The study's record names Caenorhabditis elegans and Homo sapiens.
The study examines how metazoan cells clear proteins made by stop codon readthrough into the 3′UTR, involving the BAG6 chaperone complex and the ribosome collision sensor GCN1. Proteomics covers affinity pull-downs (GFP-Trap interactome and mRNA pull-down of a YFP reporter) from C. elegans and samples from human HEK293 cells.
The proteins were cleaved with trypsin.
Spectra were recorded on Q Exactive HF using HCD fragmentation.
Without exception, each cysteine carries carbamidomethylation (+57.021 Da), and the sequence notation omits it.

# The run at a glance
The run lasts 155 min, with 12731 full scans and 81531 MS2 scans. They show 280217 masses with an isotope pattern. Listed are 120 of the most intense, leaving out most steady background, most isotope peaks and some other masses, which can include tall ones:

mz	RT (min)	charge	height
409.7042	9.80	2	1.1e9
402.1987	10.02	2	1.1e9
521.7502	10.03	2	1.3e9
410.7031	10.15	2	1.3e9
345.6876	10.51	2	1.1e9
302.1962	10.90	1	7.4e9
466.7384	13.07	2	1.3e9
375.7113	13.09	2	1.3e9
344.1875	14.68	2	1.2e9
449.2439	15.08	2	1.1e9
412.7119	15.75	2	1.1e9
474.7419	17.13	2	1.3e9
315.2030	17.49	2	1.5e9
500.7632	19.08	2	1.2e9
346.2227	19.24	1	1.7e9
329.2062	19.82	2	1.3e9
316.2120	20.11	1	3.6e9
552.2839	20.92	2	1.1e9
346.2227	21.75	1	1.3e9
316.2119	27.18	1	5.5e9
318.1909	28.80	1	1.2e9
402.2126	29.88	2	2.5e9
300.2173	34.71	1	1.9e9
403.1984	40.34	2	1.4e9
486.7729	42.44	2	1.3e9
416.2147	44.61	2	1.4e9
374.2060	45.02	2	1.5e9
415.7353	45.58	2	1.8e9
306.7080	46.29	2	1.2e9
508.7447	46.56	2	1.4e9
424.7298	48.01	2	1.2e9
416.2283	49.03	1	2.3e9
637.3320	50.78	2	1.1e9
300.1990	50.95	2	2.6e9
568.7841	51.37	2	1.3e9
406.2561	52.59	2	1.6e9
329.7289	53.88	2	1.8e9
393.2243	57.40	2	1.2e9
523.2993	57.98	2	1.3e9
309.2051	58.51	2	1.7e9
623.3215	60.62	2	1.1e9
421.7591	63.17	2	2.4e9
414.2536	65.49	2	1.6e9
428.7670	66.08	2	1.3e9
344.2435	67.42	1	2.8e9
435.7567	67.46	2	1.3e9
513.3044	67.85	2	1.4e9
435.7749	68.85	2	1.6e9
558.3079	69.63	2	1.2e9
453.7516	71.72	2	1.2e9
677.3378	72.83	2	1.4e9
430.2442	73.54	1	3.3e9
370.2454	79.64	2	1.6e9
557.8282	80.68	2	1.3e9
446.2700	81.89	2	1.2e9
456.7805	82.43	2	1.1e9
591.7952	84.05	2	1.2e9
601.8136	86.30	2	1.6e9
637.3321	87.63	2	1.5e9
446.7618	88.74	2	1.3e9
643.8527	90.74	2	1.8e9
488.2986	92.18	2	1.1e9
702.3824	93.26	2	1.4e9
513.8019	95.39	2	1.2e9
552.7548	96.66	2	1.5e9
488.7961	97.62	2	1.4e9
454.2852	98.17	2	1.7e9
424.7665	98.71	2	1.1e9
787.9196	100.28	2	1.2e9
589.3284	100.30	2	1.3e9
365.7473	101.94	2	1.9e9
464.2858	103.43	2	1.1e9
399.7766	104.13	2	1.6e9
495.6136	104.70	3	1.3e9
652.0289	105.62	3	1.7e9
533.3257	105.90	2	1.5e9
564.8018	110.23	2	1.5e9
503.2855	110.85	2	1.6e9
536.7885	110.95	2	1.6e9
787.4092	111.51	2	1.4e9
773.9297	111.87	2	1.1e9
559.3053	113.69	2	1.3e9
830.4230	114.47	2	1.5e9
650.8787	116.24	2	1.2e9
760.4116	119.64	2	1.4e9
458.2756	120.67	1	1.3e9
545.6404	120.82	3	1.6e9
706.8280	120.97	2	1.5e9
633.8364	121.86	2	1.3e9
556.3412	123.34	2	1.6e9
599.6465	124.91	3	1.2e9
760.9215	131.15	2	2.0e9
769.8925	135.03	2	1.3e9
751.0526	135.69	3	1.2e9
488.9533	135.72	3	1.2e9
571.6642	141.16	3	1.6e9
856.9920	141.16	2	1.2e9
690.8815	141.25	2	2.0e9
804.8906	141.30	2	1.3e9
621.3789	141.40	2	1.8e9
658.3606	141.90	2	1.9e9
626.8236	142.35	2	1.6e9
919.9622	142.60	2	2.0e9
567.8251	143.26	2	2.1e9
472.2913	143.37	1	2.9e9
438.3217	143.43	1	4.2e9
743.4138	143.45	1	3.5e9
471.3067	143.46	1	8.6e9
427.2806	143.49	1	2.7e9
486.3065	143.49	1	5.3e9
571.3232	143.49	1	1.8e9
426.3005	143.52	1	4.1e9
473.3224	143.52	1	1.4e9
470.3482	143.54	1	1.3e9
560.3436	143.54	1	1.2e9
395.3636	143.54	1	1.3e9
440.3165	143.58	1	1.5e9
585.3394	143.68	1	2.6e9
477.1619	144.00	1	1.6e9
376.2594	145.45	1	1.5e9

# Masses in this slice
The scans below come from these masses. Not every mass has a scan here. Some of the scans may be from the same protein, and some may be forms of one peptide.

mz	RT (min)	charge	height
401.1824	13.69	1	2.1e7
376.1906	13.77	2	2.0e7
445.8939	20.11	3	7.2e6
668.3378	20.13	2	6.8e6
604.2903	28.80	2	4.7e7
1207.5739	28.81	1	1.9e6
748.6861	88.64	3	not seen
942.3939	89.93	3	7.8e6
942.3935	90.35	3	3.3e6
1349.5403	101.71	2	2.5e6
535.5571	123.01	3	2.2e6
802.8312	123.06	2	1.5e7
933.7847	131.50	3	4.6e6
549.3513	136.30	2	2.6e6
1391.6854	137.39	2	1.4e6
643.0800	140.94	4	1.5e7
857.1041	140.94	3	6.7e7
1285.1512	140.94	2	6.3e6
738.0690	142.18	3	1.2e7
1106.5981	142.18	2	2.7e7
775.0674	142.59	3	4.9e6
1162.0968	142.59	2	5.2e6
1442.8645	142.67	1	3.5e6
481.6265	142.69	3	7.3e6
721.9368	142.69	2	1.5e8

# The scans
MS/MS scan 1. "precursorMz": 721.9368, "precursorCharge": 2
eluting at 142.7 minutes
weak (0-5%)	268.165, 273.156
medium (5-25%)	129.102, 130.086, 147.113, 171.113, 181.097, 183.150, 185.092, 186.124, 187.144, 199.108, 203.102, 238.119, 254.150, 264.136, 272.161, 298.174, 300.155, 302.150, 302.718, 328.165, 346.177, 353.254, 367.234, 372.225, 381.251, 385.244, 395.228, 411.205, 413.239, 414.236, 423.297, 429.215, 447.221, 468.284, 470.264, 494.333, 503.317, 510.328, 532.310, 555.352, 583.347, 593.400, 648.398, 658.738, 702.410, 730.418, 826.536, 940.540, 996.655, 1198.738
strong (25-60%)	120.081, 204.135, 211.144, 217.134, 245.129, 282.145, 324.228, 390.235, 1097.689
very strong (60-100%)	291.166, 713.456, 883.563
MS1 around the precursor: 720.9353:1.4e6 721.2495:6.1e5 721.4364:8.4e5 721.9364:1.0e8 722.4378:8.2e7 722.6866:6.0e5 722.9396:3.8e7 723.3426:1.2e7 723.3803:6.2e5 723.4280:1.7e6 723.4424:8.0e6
Annotated peaks: y1 +K = 147.113; y2 +G = 204.135; y3 +S = 291.166; y4 +V = 390.235; y5 +I = 503.317; y7 +PL = 713.456; y8 +L = 826.536; y9 +G = 883.563; y10 +L = 996.655; y11 +T = 1097.689; y12 +T = 1198.738; y13++ +P = 648.398; b2 +FP = 245.129; b3 +T = 346.177; b4 +T = 447.221; b7 +LGL = 730.418; b9 +PL = 940.540; y1-H2O = 129.102; y1-NH3 = 130.086; y2-H2O = 186.124; y3-H2O = 273.156; y4-H2O = 372.225; b3-H2O = 328.165; b4-H2O = 429.215; a2 = 217.134; internal LG = 171.113; internal PT-H2O = 181.097; internal LP-CO = 183.150; internal TT-H2O = 185.092; internal PT = 199.108; internal TT = 203.102; internal LP = 211.144; internal TLG-H2O = 254.150; internal GLP = 268.165; internal TLG = 272.161; internal PTT-H2O = 282.145; internal PTT = 300.155; internal LPL = 324.228; internal LGLP = 381.251; internal TLGL = 385.244; internal PTTL = 413.239; internal PLIV = 423.297; internal PTTLG = 470.264; internal PLIVS = 510.328; internal PTTLGL = 583.347; Imm-F = 120.081
Assignment: FPTTLGLPLIVSGK - 99%

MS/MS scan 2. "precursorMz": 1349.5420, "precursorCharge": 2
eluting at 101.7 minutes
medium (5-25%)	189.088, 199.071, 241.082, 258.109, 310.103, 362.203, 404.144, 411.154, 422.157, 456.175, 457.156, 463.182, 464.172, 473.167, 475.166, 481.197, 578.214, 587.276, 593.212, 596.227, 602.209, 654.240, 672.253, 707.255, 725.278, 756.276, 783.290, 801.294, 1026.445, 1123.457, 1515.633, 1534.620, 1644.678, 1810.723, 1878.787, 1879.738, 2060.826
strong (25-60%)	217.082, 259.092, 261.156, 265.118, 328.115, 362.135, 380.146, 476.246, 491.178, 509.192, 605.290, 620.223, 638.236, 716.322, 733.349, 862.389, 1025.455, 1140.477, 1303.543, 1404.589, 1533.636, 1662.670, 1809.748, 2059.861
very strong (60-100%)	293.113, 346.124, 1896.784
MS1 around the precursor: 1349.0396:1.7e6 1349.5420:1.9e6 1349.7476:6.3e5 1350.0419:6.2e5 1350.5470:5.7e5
Annotated peaks: y2 +NK = 261.156; y3 +T = 362.203; y4 +N = 476.246; y5 +E = 605.290; y6 +Q = 733.349; y7 +E = 862.389; y8 +Y = 1025.455; y9 +D = 1140.477; y10 +Y = 1303.543; y11 +T = 1404.589; y12 +E = 1533.636; y13 +E = 1662.670; y14 +F = 1809.748; y15 +S = 1896.784; y16 +Y = 2059.861; b2 +YE = 293.113; b3 +S = 380.146; b4 +E = 509.192; b5 +E = 638.236; b6 +Y = 801.294; y5-H2O = 587.276; y6-NH3 = 716.322; y9-NH3 = 1123.457; y12-H2O = 1515.633; y13-H2O = 1644.678; y15-NH3 = 1879.738; b3-H2O = 362.135; b4-H2O = 491.178; b5-H2O = 620.223; b6-H2O = 783.290; a2 = 265.118; internal ES-CO = 189.088; internal ES-H2O = 199.071; internal ES = 217.082; internal EE-H2O = 241.082; internal EQ = 258.109; internal EE = 259.092; internal ESE-H2O = 328.115; internal ESE = 346.124; internal EEY-H2O = 404.144; internal EEY = 422.157; internal ESEE = 475.166
Assignment: YESEEYSFEETYDYEQENTNK via the M+1 peak - 99%

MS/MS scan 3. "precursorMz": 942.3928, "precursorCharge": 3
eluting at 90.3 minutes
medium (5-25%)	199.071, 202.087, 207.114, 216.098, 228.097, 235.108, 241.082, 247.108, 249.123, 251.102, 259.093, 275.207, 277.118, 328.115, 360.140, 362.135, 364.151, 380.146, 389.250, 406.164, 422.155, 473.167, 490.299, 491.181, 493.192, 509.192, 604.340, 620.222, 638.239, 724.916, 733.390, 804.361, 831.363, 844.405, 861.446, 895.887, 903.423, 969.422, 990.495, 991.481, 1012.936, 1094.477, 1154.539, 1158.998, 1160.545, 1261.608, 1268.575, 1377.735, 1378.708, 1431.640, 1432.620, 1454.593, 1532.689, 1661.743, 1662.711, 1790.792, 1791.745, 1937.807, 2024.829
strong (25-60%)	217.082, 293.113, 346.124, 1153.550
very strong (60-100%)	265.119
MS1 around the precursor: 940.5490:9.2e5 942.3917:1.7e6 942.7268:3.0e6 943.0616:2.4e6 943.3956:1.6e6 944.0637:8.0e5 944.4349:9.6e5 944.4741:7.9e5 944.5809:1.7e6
Annotated peaks: y2 +KK = 275.207; y3 +N = 389.250; y4 +T = 490.299; y5 +N = 604.340; y6 +E = 733.390; y7 +Q = 861.446; y8 +E = 990.495; y9 +Y = 1153.550; y10 +D = 1268.575; y11 +Y = 1431.640; y12 +T = 1532.689; y13 +E = 1661.743; y13++ = 831.363; y14 +E = 1790.792; y14++ = 895.887; y15 +F = 1937.807; y15++ = 969.422; y16++ +S = 1012.936; y17++ +Y = 1094.477; y18++ +E = 1158.998; b2 +YE = 293.113; b3 +S = 380.146; b4 +E = 509.192; b5 +E = 638.239; y7-NH3 = 844.405; b3-H2O = 362.135; b4-H2O = 491.181; b5-H2O = 620.222; a2 = 265.119; internal ES-H2O = 199.071; internal SF-CO = 207.114; internal NT = 216.098; internal ES = 217.082; internal SF = 235.108; internal EE-H2O = 241.082; internal FE-CO = 249.123; internal YS = 251.102; internal EE = 259.093; internal FE = 277.118; internal ESE-H2O = 328.115; internal ESE = 346.124; internal EET = 360.140; internal SFE = 364.151; internal FEE = 406.164; internal EEY = 422.155; internal SFEE = 493.192
Assignment: YESEEYSFEETYDYEQENTNKK - 99%

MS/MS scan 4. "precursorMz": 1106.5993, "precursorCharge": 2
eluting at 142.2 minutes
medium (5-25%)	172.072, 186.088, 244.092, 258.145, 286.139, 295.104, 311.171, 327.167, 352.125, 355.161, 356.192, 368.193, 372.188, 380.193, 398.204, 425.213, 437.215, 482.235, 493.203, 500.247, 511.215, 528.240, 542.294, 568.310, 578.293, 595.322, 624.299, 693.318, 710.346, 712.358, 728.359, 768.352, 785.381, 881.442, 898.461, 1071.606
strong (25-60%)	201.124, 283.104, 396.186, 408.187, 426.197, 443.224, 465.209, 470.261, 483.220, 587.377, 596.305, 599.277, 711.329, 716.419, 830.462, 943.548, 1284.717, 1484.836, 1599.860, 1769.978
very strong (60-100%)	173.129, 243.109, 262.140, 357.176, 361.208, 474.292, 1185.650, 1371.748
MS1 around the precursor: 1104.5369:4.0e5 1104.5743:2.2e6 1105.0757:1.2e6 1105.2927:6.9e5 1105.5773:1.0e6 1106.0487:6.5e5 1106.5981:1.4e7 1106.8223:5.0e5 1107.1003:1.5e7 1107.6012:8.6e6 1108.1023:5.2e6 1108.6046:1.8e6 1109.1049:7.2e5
Annotated peaks: y2 +DK = 262.140; y3 +V = 361.208; y4 +I = 474.292; y5 +I = 587.377; y6 +E = 716.419; y7 +N = 830.462; y8 +L = 943.548; y9 +Q = 1071.606; y10 +N = 1185.650; y11 +V = 1284.717; y12 +S = 1371.748; y13 +I = 1484.836; y14 +D = 1599.860; y16 +GL = 1769.978; b2 +SI = 201.124; b3 +G = 258.145; b4 +N = 372.188; b5 +A = 443.224; b6 +G = 500.247; b8 +LD = 728.359; b4-NH3 = 355.161; b5-H2O = 425.213; b5-NH3 = 426.197; b6-H2O = 482.235; b6-NH3 = 483.220; b7-H2O = 595.322; b7-NH3 = 596.305; b8-H2O = 710.346; b8-NH3 = 711.329; a2 = 173.129; internal GN = 172.072; internal NA = 186.088; internal NQ = 243.109; internal NE = 244.092; internal GLD = 286.139; internal NQL = 356.192; internal LNE = 357.176; internal LNEI = 470.261
Assignment: SIGNAGLDISVNQLNEIIVDK - 99%

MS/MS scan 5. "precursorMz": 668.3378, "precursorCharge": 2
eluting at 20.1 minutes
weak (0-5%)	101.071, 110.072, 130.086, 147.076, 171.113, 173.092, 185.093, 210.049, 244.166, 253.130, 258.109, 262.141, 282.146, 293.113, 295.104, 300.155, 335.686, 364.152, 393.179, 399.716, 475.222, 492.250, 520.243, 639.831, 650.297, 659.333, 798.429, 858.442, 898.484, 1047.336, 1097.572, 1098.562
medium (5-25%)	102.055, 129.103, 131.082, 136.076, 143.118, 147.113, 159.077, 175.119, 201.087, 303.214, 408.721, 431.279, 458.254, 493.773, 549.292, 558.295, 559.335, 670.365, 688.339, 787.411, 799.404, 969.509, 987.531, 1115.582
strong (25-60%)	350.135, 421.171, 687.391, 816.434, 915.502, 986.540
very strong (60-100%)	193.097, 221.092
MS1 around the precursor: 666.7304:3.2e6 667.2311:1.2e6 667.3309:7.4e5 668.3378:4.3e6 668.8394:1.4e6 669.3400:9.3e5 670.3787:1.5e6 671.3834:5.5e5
Annotated peaks: y1 +K = 147.113; y2 +R = 303.214; y4 +QQ = 559.335; y5 +Q = 687.391; y6 +E = 816.434; y6++ = 408.721; y7 +V = 915.502; y7++ = 458.254; y8 +A = 986.540; y8++ = 493.773; y9 +E = 1115.582; y9++ = 558.295; y10++ +Y = 639.831; b2 +GY = 221.092; b3 +E = 350.135; b4 +A = 421.171; b5 +V = 520.243; y1-H2O = 129.103; y1-NH3 = 130.086; y5-NH3 = 670.365; y5-NH3++ = 335.686; y6-H2O = 798.429; y6-NH3 = 799.404; y6-H2O++ = 399.716; y7-NH3 = 898.484; y8-NH3 = 969.509; y9-H2O = 1097.572; y9-NH3 = 1098.562; y9-H2O++ = 549.292; a2 = 193.097; a4 = 393.179; precursor-H2O++ = 659.333; internal AV-CO = 143.118; internal AV = 171.113; internal EA-CO = 173.092; internal EA = 201.087; internal EQ = 258.109; internal EAV-H2O = 282.146; internal YE = 293.113; internal EAV = 300.155; internal YEA = 364.152; Imm-Q = 101.071; Imm-E = 102.055; Imm-Y = 136.076
Assignment: GYEAVEQQQRK - 99%

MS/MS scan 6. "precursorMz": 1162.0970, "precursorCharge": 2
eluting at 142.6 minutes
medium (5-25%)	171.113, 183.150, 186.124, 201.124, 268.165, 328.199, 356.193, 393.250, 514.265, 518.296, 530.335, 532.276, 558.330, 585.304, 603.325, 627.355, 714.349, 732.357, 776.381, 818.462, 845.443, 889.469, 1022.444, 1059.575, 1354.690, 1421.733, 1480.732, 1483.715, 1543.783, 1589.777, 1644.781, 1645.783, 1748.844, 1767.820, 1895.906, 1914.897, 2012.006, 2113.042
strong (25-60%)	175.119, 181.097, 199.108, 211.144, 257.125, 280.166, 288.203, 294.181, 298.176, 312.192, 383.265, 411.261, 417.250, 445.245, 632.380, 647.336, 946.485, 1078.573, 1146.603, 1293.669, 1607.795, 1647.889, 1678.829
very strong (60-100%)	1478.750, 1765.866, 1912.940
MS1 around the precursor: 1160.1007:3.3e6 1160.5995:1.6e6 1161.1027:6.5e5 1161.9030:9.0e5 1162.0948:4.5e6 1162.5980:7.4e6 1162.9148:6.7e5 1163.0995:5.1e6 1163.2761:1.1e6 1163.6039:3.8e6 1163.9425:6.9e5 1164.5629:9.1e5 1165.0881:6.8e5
Annotated peaks: y1 +R = 175.119; y2 +L = 288.203; y3 +E = 417.250; y4 +T = 518.296; y5 +E = 647.336; y6 +E = 776.381; y7 +L = 889.469; y8 +G = 946.485; y9 +L = 1059.575; y10 +S = 1146.603; y11 +F = 1293.669; y12 +Q = 1421.733; y13 +G = 1478.750; y14 +E = 1607.795; y15 +A = 1678.829; y16 +S = 1765.866; y17 +F = 1912.940; y18 +V = 2012.006; y19 +T = 2113.042; b2 +IP = 211.144; b3 +T = 312.192; b4 +V = 411.261; b5 +F = 558.330; b8 +SAE = 845.443; y14-H2O = 1589.777; y16-NH3 = 1748.844; y17-NH3 = 1895.906; b3-H2O = 294.181; b4-H2O = 393.250; b6-H2O = 627.355; a2 = 183.150; a4 = 383.265; a5 = 530.335; internal LG = 171.113; internal PT-H2O = 181.097; internal PT = 199.108; internal TV = 201.124; internal PTV-H2O = 280.166; internal PTV = 298.176; internal PTVF = 445.245; internal PTVFS = 532.276
Assignment: IPTVFSAEGQFSLGLEETELR - 99%

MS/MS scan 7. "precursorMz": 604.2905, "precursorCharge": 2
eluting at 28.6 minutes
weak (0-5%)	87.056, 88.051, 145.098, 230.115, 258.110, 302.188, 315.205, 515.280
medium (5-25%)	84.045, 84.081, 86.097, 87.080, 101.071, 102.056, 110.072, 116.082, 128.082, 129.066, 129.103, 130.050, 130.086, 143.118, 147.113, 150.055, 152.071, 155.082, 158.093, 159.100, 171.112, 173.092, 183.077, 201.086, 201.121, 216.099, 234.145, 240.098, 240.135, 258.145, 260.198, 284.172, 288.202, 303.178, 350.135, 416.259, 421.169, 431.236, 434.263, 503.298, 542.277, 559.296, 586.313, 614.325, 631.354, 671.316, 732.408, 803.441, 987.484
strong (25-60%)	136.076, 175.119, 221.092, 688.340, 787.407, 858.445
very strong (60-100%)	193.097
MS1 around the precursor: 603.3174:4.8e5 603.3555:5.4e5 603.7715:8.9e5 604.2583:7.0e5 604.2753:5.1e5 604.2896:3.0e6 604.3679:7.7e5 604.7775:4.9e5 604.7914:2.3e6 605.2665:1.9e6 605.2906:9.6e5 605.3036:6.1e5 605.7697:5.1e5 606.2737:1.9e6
Compared with scan 5, this peptide measures about 128.09 Da lighter. Shared peaks include that scan's b2, b3 and b4. Shifted by that mass: that scan's y2 to 175.119 (y1 here), y4 to 431.236 (y3 here), y5 to 559.296 (y4 here), y6 to 688.340 (y5 here), y7 to 787.407 (y6 here).
Annotated peaks: y1 +R = 175.119; y2 +Q = 303.178; y3 +Q = 431.236; y4 +Q = 559.296; y5 +E = 688.340; y6 +V = 787.407; y7 +A = 858.445; y8 +E = 987.484; b2 +GY = 221.092; b3 +E = 350.135; b4 +A = 421.169; y1-NH3 = 158.093; y5-NH3 = 671.316; a2 = 193.097; internal AV-CO = 143.118; internal AV = 171.112; internal EA-CO = 173.092; internal EA-H2O = 183.077; internal EA = 201.086; internal EQ-CO = 230.115; internal EQ-H2O = 240.098; internal EQ = 258.110; Imm-E-H2O = 84.045; Imm-Q = 101.071; Imm-E = 102.056; Imm-Y = 136.076
Assignment: GYEAVEQQQR - 99%

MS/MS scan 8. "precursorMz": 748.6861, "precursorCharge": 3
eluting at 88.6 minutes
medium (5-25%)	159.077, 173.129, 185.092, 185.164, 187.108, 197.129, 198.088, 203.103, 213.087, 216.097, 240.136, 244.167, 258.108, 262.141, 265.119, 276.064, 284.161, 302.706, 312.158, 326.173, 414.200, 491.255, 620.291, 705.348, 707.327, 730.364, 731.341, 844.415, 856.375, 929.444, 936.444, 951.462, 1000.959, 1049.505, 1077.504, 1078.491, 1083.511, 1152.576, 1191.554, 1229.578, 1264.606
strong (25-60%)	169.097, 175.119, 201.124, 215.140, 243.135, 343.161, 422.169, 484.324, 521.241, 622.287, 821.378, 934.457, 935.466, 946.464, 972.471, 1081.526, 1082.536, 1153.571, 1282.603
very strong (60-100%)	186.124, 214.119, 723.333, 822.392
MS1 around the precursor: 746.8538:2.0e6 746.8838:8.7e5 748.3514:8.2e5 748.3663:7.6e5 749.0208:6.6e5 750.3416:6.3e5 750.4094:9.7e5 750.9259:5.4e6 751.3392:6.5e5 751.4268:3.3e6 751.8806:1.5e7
Annotated peaks: y2 +DK = 262.141; y3 +C = 422.169; y4 +V = 521.241; y5 +T = 622.287; y6 +T = 723.333; y7 +V = 822.392; y8 +E = 951.462; y17++ = 1000.959; b2 +LE = 243.135; b5++ +APR = 284.161; b8 +DYT = 946.464; b9 +M = 1077.504; b10 +N = 1191.554; b7-H2O++ = 414.200; b8-NH3 = 929.444; a2 = 215.140; a9 = 1049.505
Assignment: LEAPRDYTMNTEVTTVCDK via the M+1 peak - 99%

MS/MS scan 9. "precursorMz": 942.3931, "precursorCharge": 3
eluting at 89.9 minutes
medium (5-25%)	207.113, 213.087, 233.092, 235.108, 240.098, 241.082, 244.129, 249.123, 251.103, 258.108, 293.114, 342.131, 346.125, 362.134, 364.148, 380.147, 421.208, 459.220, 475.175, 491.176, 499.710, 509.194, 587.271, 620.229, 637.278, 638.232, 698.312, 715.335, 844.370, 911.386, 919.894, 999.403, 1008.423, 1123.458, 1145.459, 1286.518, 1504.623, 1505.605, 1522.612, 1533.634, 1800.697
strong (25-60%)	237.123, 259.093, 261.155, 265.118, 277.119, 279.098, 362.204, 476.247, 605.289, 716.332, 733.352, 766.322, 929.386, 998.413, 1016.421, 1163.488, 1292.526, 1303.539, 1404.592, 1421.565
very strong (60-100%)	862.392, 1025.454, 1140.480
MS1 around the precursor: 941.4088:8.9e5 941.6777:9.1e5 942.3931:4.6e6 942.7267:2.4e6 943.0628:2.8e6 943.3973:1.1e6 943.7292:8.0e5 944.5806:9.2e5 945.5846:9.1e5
Annotated peaks: y2 +NK = 261.155; y3 +T = 362.204; y4 +N = 476.247; y5 +E = 605.289; y6 +Q = 733.352; y7 +E = 862.392; y8 +Y = 1025.454; y9 +D = 1140.480; y10 +Y = 1303.539; y11 +T = 1404.592; y12 +E = 1533.634; b3 +KYE = 421.208; b5 +SE = 637.278; b6 +E = 766.322; b7 +Y = 929.386; b8 +S = 1016.421; b9 +F = 1163.488; b10 +E = 1292.526; b11 +E = 1421.565; b12 +T = 1522.612; b14 +YD = 1800.697; y2-NH3 = 244.129; y4-NH3 = 459.220; y5-H2O = 587.271; y6-H2O = 715.335; y7-H2O = 844.370; y8-NH3 = 1008.423; y9-NH3 = 1123.458; y10-NH3 = 1286.518; b7-H2O = 911.386; b8-H2O = 998.413; b8-NH3 = 999.403; b8-H2O++ = 499.710; b12-H2O = 1504.623; b12-NH3 = 1505.605; internal SF-CO = 207.113; internal YS-H2O = 233.092; internal SF = 235.108; internal TY-CO = 237.123; internal EQ-H2O = 240.098; internal EE-H2O = 241.082; internal FE-CO = 249.123; internal YS = 251.103; internal EQ = 258.108; internal EE = 259.093; internal TY = 265.118; internal FE = 277.119; internal YD = 279.098; internal YE = 293.114; internal ESE = 346.125; internal YES-H2O = 362.134; internal SFE = 364.148; internal YES = 380.147
Assignment: KYESEEYSFEETYDYEQENTNK - 99%

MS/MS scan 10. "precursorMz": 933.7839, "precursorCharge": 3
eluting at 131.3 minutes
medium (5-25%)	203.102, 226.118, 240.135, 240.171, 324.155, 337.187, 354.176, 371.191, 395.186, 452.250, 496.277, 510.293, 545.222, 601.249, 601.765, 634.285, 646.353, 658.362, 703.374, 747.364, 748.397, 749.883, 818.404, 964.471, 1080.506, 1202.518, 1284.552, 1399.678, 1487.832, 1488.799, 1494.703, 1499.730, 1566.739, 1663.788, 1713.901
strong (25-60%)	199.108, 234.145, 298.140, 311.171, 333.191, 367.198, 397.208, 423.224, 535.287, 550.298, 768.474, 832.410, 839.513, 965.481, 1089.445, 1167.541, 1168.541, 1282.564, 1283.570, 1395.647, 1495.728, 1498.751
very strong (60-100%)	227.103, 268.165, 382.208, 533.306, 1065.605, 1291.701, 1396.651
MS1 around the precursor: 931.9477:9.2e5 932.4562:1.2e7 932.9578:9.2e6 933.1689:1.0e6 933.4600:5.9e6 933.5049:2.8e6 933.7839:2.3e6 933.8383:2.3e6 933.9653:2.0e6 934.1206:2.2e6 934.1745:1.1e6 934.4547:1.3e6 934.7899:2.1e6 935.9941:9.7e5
Annotated peaks: no ion series assigned
Assignment: unassigned

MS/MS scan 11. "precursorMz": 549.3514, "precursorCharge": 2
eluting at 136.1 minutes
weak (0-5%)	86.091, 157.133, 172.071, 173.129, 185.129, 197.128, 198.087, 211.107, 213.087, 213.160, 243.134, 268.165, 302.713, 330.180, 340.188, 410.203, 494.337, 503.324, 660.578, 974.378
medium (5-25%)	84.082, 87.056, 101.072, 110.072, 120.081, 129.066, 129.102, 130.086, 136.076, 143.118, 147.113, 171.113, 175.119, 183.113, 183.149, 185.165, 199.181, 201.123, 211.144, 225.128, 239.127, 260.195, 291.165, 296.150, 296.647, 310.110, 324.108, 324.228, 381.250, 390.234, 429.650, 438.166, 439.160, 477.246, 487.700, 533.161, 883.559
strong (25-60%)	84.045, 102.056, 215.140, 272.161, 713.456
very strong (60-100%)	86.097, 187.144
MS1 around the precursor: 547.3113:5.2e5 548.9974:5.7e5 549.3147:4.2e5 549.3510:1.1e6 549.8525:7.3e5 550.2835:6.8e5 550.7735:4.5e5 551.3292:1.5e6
Compared with scan 1, the neutral mass is about 345.17 Da lighter. Shared peaks include that scan's y1, y3, y4, y5, y7 and y9.
Annotated peaks: y1 +K = 147.113; y3 +SG = 291.165; y4 +V = 390.234; y5 +I = 503.324; y7 +PL = 713.456; y9 +GL = 883.559; b2 +TL = 215.140; b3 +G = 272.161; y1-H2O = 129.102; y1-NH3 = 130.086; b2-H2O = 197.128; a2 = 187.144; internal LG-CO = 143.118; internal LG = 171.113; internal LP-CO = 183.149; internal IV-CO = 185.165; internal LP = 211.144; internal IV = 213.160; internal GLP = 268.165; internal LPL = 324.228; internal LGLP = 381.250; Imm-K-NH3 = 84.082; Imm-L/I = 86.097
Assignment: TLGLPLIVSGK - 99%

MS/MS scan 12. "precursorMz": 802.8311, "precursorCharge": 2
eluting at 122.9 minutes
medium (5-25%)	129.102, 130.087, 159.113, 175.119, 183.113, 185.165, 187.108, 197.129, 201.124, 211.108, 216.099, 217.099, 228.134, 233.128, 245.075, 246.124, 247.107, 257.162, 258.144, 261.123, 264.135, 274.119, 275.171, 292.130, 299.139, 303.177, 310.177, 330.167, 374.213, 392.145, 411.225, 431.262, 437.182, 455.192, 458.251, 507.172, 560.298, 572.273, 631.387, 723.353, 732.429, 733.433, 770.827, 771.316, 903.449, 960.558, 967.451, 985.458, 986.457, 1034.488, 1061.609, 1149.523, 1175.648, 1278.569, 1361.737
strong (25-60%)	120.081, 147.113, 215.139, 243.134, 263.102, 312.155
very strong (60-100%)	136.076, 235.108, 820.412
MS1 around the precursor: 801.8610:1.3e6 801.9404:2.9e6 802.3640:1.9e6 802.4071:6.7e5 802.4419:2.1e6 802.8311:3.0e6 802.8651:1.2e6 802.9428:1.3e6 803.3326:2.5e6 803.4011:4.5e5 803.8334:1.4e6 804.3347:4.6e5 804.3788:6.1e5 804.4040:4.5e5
Annotated peaks: y1 +R = 175.119; y2 +Q = 303.177; y3 +A = 374.213; y4 +W = 560.298; y5 +Y = 723.353; y6 +P = 820.412; y7 +M(ox) = 967.451; b2 +DF = 263.102; b3 +E = 392.145; b4 +D = 507.172; y7-CH4SO = 903.449; y8-CH4SO = 1034.488; a2 = 235.108; precursor-CH4SO++ = 770.827; internal PY-CO = 233.128; internal ED = 245.075; internal PY = 261.123; Imm-F = 120.081; Imm-Y = 136.076
Assignment: DFEDMM(ox)PYWAQR - 95% / DFEDM(ox)MPYWAQR - 5%
The peaks do not settle the modification site.

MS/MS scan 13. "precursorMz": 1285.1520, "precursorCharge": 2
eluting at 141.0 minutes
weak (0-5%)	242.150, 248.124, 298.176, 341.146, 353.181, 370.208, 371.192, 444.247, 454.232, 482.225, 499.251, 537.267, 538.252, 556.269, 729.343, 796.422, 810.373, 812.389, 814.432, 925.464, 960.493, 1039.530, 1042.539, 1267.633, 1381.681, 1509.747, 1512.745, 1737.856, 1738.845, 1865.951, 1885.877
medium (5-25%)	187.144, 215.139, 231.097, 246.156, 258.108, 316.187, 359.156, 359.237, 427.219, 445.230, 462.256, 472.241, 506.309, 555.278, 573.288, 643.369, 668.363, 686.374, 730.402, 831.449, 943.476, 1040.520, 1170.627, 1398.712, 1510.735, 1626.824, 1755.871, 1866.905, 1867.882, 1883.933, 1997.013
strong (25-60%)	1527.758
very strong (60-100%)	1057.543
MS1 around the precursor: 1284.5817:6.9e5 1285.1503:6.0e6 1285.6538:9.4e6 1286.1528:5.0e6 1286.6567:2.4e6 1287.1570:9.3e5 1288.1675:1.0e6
Annotated peaks: y2 +AR = 246.156; y3 +L = 359.237; y4 +F = 506.309; y5 +H = 643.369; y6 +S = 730.402; y7 +T = 831.449; y8 +E = 960.493; y9 +P = 1057.543; y10 +I = 1170.627; y12 +NN = 1398.712; y13 +E = 1527.758; y14 +V = 1626.824; y15 +E = 1755.871; y16 +Q = 1883.933; y17 +I = 1997.013; b2 +TI = 215.139; b3 +T = 316.187; b4 +E = 445.230; b5 +Q = 573.288; b6 +I = 686.374; b7 +Q = 814.432; b8 +E = 943.476; b9 +V = 1042.539; b13 = 1512.745; b15 +PE = 1738.845; y9-H2O = 1039.530; y9-NH3 = 1040.520; y13-H2O = 1509.747; y13-NH3 = 1510.735; y15-H2O = 1737.856; y16-NH3 = 1866.905; b3-H2O = 298.176; b4-H2O = 427.219; b5-H2O = 555.278; b6-H2O = 668.363; b7-H2O = 796.422; b8-H2O = 925.464; a2 = 187.144; internal TE = 231.097; internal QI = 242.150; internal EQ = 258.108; internal TEQ-H2O = 341.146; internal EQI-H2O = 353.181; internal TEQ = 359.156; internal QIQ = 370.208; internal EQI = 371.192; internal NIPE = 454.232; internal ITEQ = 472.241; internal EQIQ = 499.251
Assignment: TITEQIQEVENNIPETSHFLAR - 99%

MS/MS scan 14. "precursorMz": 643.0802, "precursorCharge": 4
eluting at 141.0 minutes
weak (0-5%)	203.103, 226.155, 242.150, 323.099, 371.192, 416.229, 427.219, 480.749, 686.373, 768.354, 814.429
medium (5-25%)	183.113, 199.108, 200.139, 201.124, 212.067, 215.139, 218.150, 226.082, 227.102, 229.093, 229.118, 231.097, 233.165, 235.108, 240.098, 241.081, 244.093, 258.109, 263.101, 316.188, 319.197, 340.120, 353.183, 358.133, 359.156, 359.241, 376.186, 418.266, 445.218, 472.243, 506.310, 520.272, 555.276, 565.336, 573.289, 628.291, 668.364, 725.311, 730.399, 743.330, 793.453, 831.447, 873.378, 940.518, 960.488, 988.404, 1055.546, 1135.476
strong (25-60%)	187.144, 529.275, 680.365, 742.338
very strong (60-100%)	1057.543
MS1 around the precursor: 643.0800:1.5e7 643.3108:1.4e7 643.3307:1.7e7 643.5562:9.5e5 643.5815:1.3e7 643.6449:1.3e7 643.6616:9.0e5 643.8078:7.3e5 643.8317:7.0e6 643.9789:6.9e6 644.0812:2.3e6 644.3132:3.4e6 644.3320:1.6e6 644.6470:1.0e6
The same neutral mass as scan 13, at another charge and at about the same time. The peaks in common include that scan's b6, b7, y3, y4, y6, y7, y8 and y9.
Annotated peaks: y3 +LAR = 359.241; y4 +F = 506.310; y6 +SH = 730.399; y7 +T = 831.447; y7++ = 416.229; y8 +E = 960.488; y8++ = 480.749; y9 +P = 1057.543; y9++ = 529.275; y9+++ = 353.183; b2 +TI = 215.139; b3 +T = 316.188; b5 +EQ = 573.289; b6 +I = 686.373; b7 +Q = 814.429; y9-H2O++ = 520.272; b4-H2O = 427.219; b5-H2O = 555.276; b6-H2O = 668.364; a2 = 187.144; internal PE-CO = 199.108; internal EV-CO = 201.124; internal TE-CO = 203.103; internal EN-H2O = 226.082; internal PE = 227.102; internal NN = 229.093; internal EV = 229.118; internal TE = 231.097; internal EQ-H2O = 240.098; internal QI = 242.150; internal EN = 244.093; internal EQ = 258.109; internal ENN = 358.133; internal TEQ = 359.156; internal EQI = 371.192; internal ITEQ = 472.243
Assignment: TITEQIQEVENNIPETSHFLAR - 99%
Another precursor seems to contribute: KPTADDNMDFLDFVTAK (3+), giving y2 = 218.150; b2 = 226.155; y3 = 319.197; y4 = 418.266; y5 = 565.336; b6 = 628.291; y6 = 680.365; b7 = 742.338; b8 = 873.378; y8 = 940.518; b9 = 988.404; y9 = 1055.546; b10 = 1135.476

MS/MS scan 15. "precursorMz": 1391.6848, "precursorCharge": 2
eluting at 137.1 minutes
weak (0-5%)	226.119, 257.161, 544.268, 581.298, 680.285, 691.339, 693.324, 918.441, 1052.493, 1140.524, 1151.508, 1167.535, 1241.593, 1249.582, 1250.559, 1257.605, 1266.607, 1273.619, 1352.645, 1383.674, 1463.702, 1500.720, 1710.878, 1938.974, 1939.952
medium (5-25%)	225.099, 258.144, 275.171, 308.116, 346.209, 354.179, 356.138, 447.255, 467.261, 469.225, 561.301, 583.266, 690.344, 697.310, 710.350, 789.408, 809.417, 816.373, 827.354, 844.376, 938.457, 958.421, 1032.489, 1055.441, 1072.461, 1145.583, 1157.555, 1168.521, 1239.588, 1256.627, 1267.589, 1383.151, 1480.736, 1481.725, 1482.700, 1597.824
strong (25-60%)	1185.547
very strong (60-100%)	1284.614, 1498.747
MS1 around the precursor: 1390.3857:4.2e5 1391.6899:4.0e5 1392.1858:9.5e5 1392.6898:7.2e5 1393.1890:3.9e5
Annotated peaks: y2 +QK = 275.171; y3 +A = 346.209; y4 +T = 447.255; y5 +N = 561.301; y6 +E = 690.344; y7 +V = 789.408; y8 +E = 918.441; y9 +N = 1032.489; y10 +L = 1145.583; y11 +Q = 1273.619; y13 +PQ = 1498.747; y14 +V = 1597.824; y15 +I = 1710.878; y17 +NN = 1938.974; y20++ +NNF = 1157.555; b2 +HS = 225.099; b3 +M = 356.138; b4 +L = 469.225; b5 +N = 583.266; b6 +N = 697.310; b7 +F = 844.376; b8 +N = 958.421; b9 +N = 1072.461; b10 +I = 1185.547; b11 +V = 1284.614; b12++ +P = 691.339; y2-H2O = 257.161; y2-NH3 = 258.144; y5-NH3 = 544.268; y11-NH3 = 1256.627; y12-H2O = 1383.674; y13-H2O = 1480.736; y13-NH3 = 1481.725; b6-NH3 = 680.285; b7-NH3 = 827.354; b9-NH3 = 1055.441; b10-H2O = 1167.535; b10-NH3 = 1168.521; b11-H2O = 1266.607; b11-NH3 = 1267.589; precursor-NH3++ = 1383.151; internal PQ = 226.119; internal PQQ = 354.179; internal PQQL = 467.261; internal PQQLNE = 710.350
Assignment: HSMLNNFNNIVPQQLNEVENTAQK - 99%

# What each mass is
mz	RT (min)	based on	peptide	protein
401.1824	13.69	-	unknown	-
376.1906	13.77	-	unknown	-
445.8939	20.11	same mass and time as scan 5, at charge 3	GYEAVEQQQRK	vit-1
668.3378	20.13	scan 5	GYEAVEQQQRK	vit-1
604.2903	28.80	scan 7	GYEAVEQQQR	vit-1
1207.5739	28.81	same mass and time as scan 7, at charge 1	GYEAVEQQQR	vit-1
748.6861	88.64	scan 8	LEAPRDYTMNTEVTTVCDK via the M+1 peak	vit-1
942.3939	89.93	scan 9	KYESEEYSFEETYDYEQENTNK	vit-1
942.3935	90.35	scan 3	YESEEYSFEETYDYEQENTNKK	vit-1
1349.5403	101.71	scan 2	YESEEYSFEETYDYEQENTNK via the M+1 peak	vit-1
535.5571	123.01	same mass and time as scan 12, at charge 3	DFEDMM(ox)PYWAQR (site uncertain)	sip-1
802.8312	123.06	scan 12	DFEDMM(ox)PYWAQR (site uncertain)	sip-1
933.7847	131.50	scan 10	unknown	-
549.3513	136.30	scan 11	TLGLPLIVSGK	vit-1
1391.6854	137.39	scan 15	HSMLNNFNNIVPQQLNEVENTAQK	sip-1
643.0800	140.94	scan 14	TITEQIQEVENNIPETSHFLAR	vit-1
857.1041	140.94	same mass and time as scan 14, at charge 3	TITEQIQEVENNIPETSHFLAR	vit-1
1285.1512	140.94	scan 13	TITEQIQEVENNIPETSHFLAR	vit-1
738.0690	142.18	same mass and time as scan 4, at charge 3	SIGNAGLDISVNQLNEIIVDK	vit-1
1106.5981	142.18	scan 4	SIGNAGLDISVNQLNEIIVDK	vit-1
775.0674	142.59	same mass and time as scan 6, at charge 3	IPTVFSAEGQFSLGLEETELR	vit-1
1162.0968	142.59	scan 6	IPTVFSAEGQFSLGLEETELR	vit-1
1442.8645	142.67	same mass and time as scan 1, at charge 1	FPTTLGLPLIVSGK	vit-1
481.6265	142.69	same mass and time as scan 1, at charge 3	FPTTLGLPLIVSGK	vit-1
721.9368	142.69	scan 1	FPTTLGLPLIVSGK	vit-1

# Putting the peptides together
- Scans 1, 2, 3, 4, 5, 6, 7, 8, 9, 11, 13 and 14: 11 peptides of Vitellogenin-1 (vit-1, P55155). These scans cover residues 338-359, 516-536, 836-870, 1086-1104, 1498-1520 and 1559-1569 of its 1616 residues.
- Scans 12 and 15: 2 peptides of Stress-induced protein 1 (sip-1, Q20363). These scans cover residues 17-52 of its 159 residues.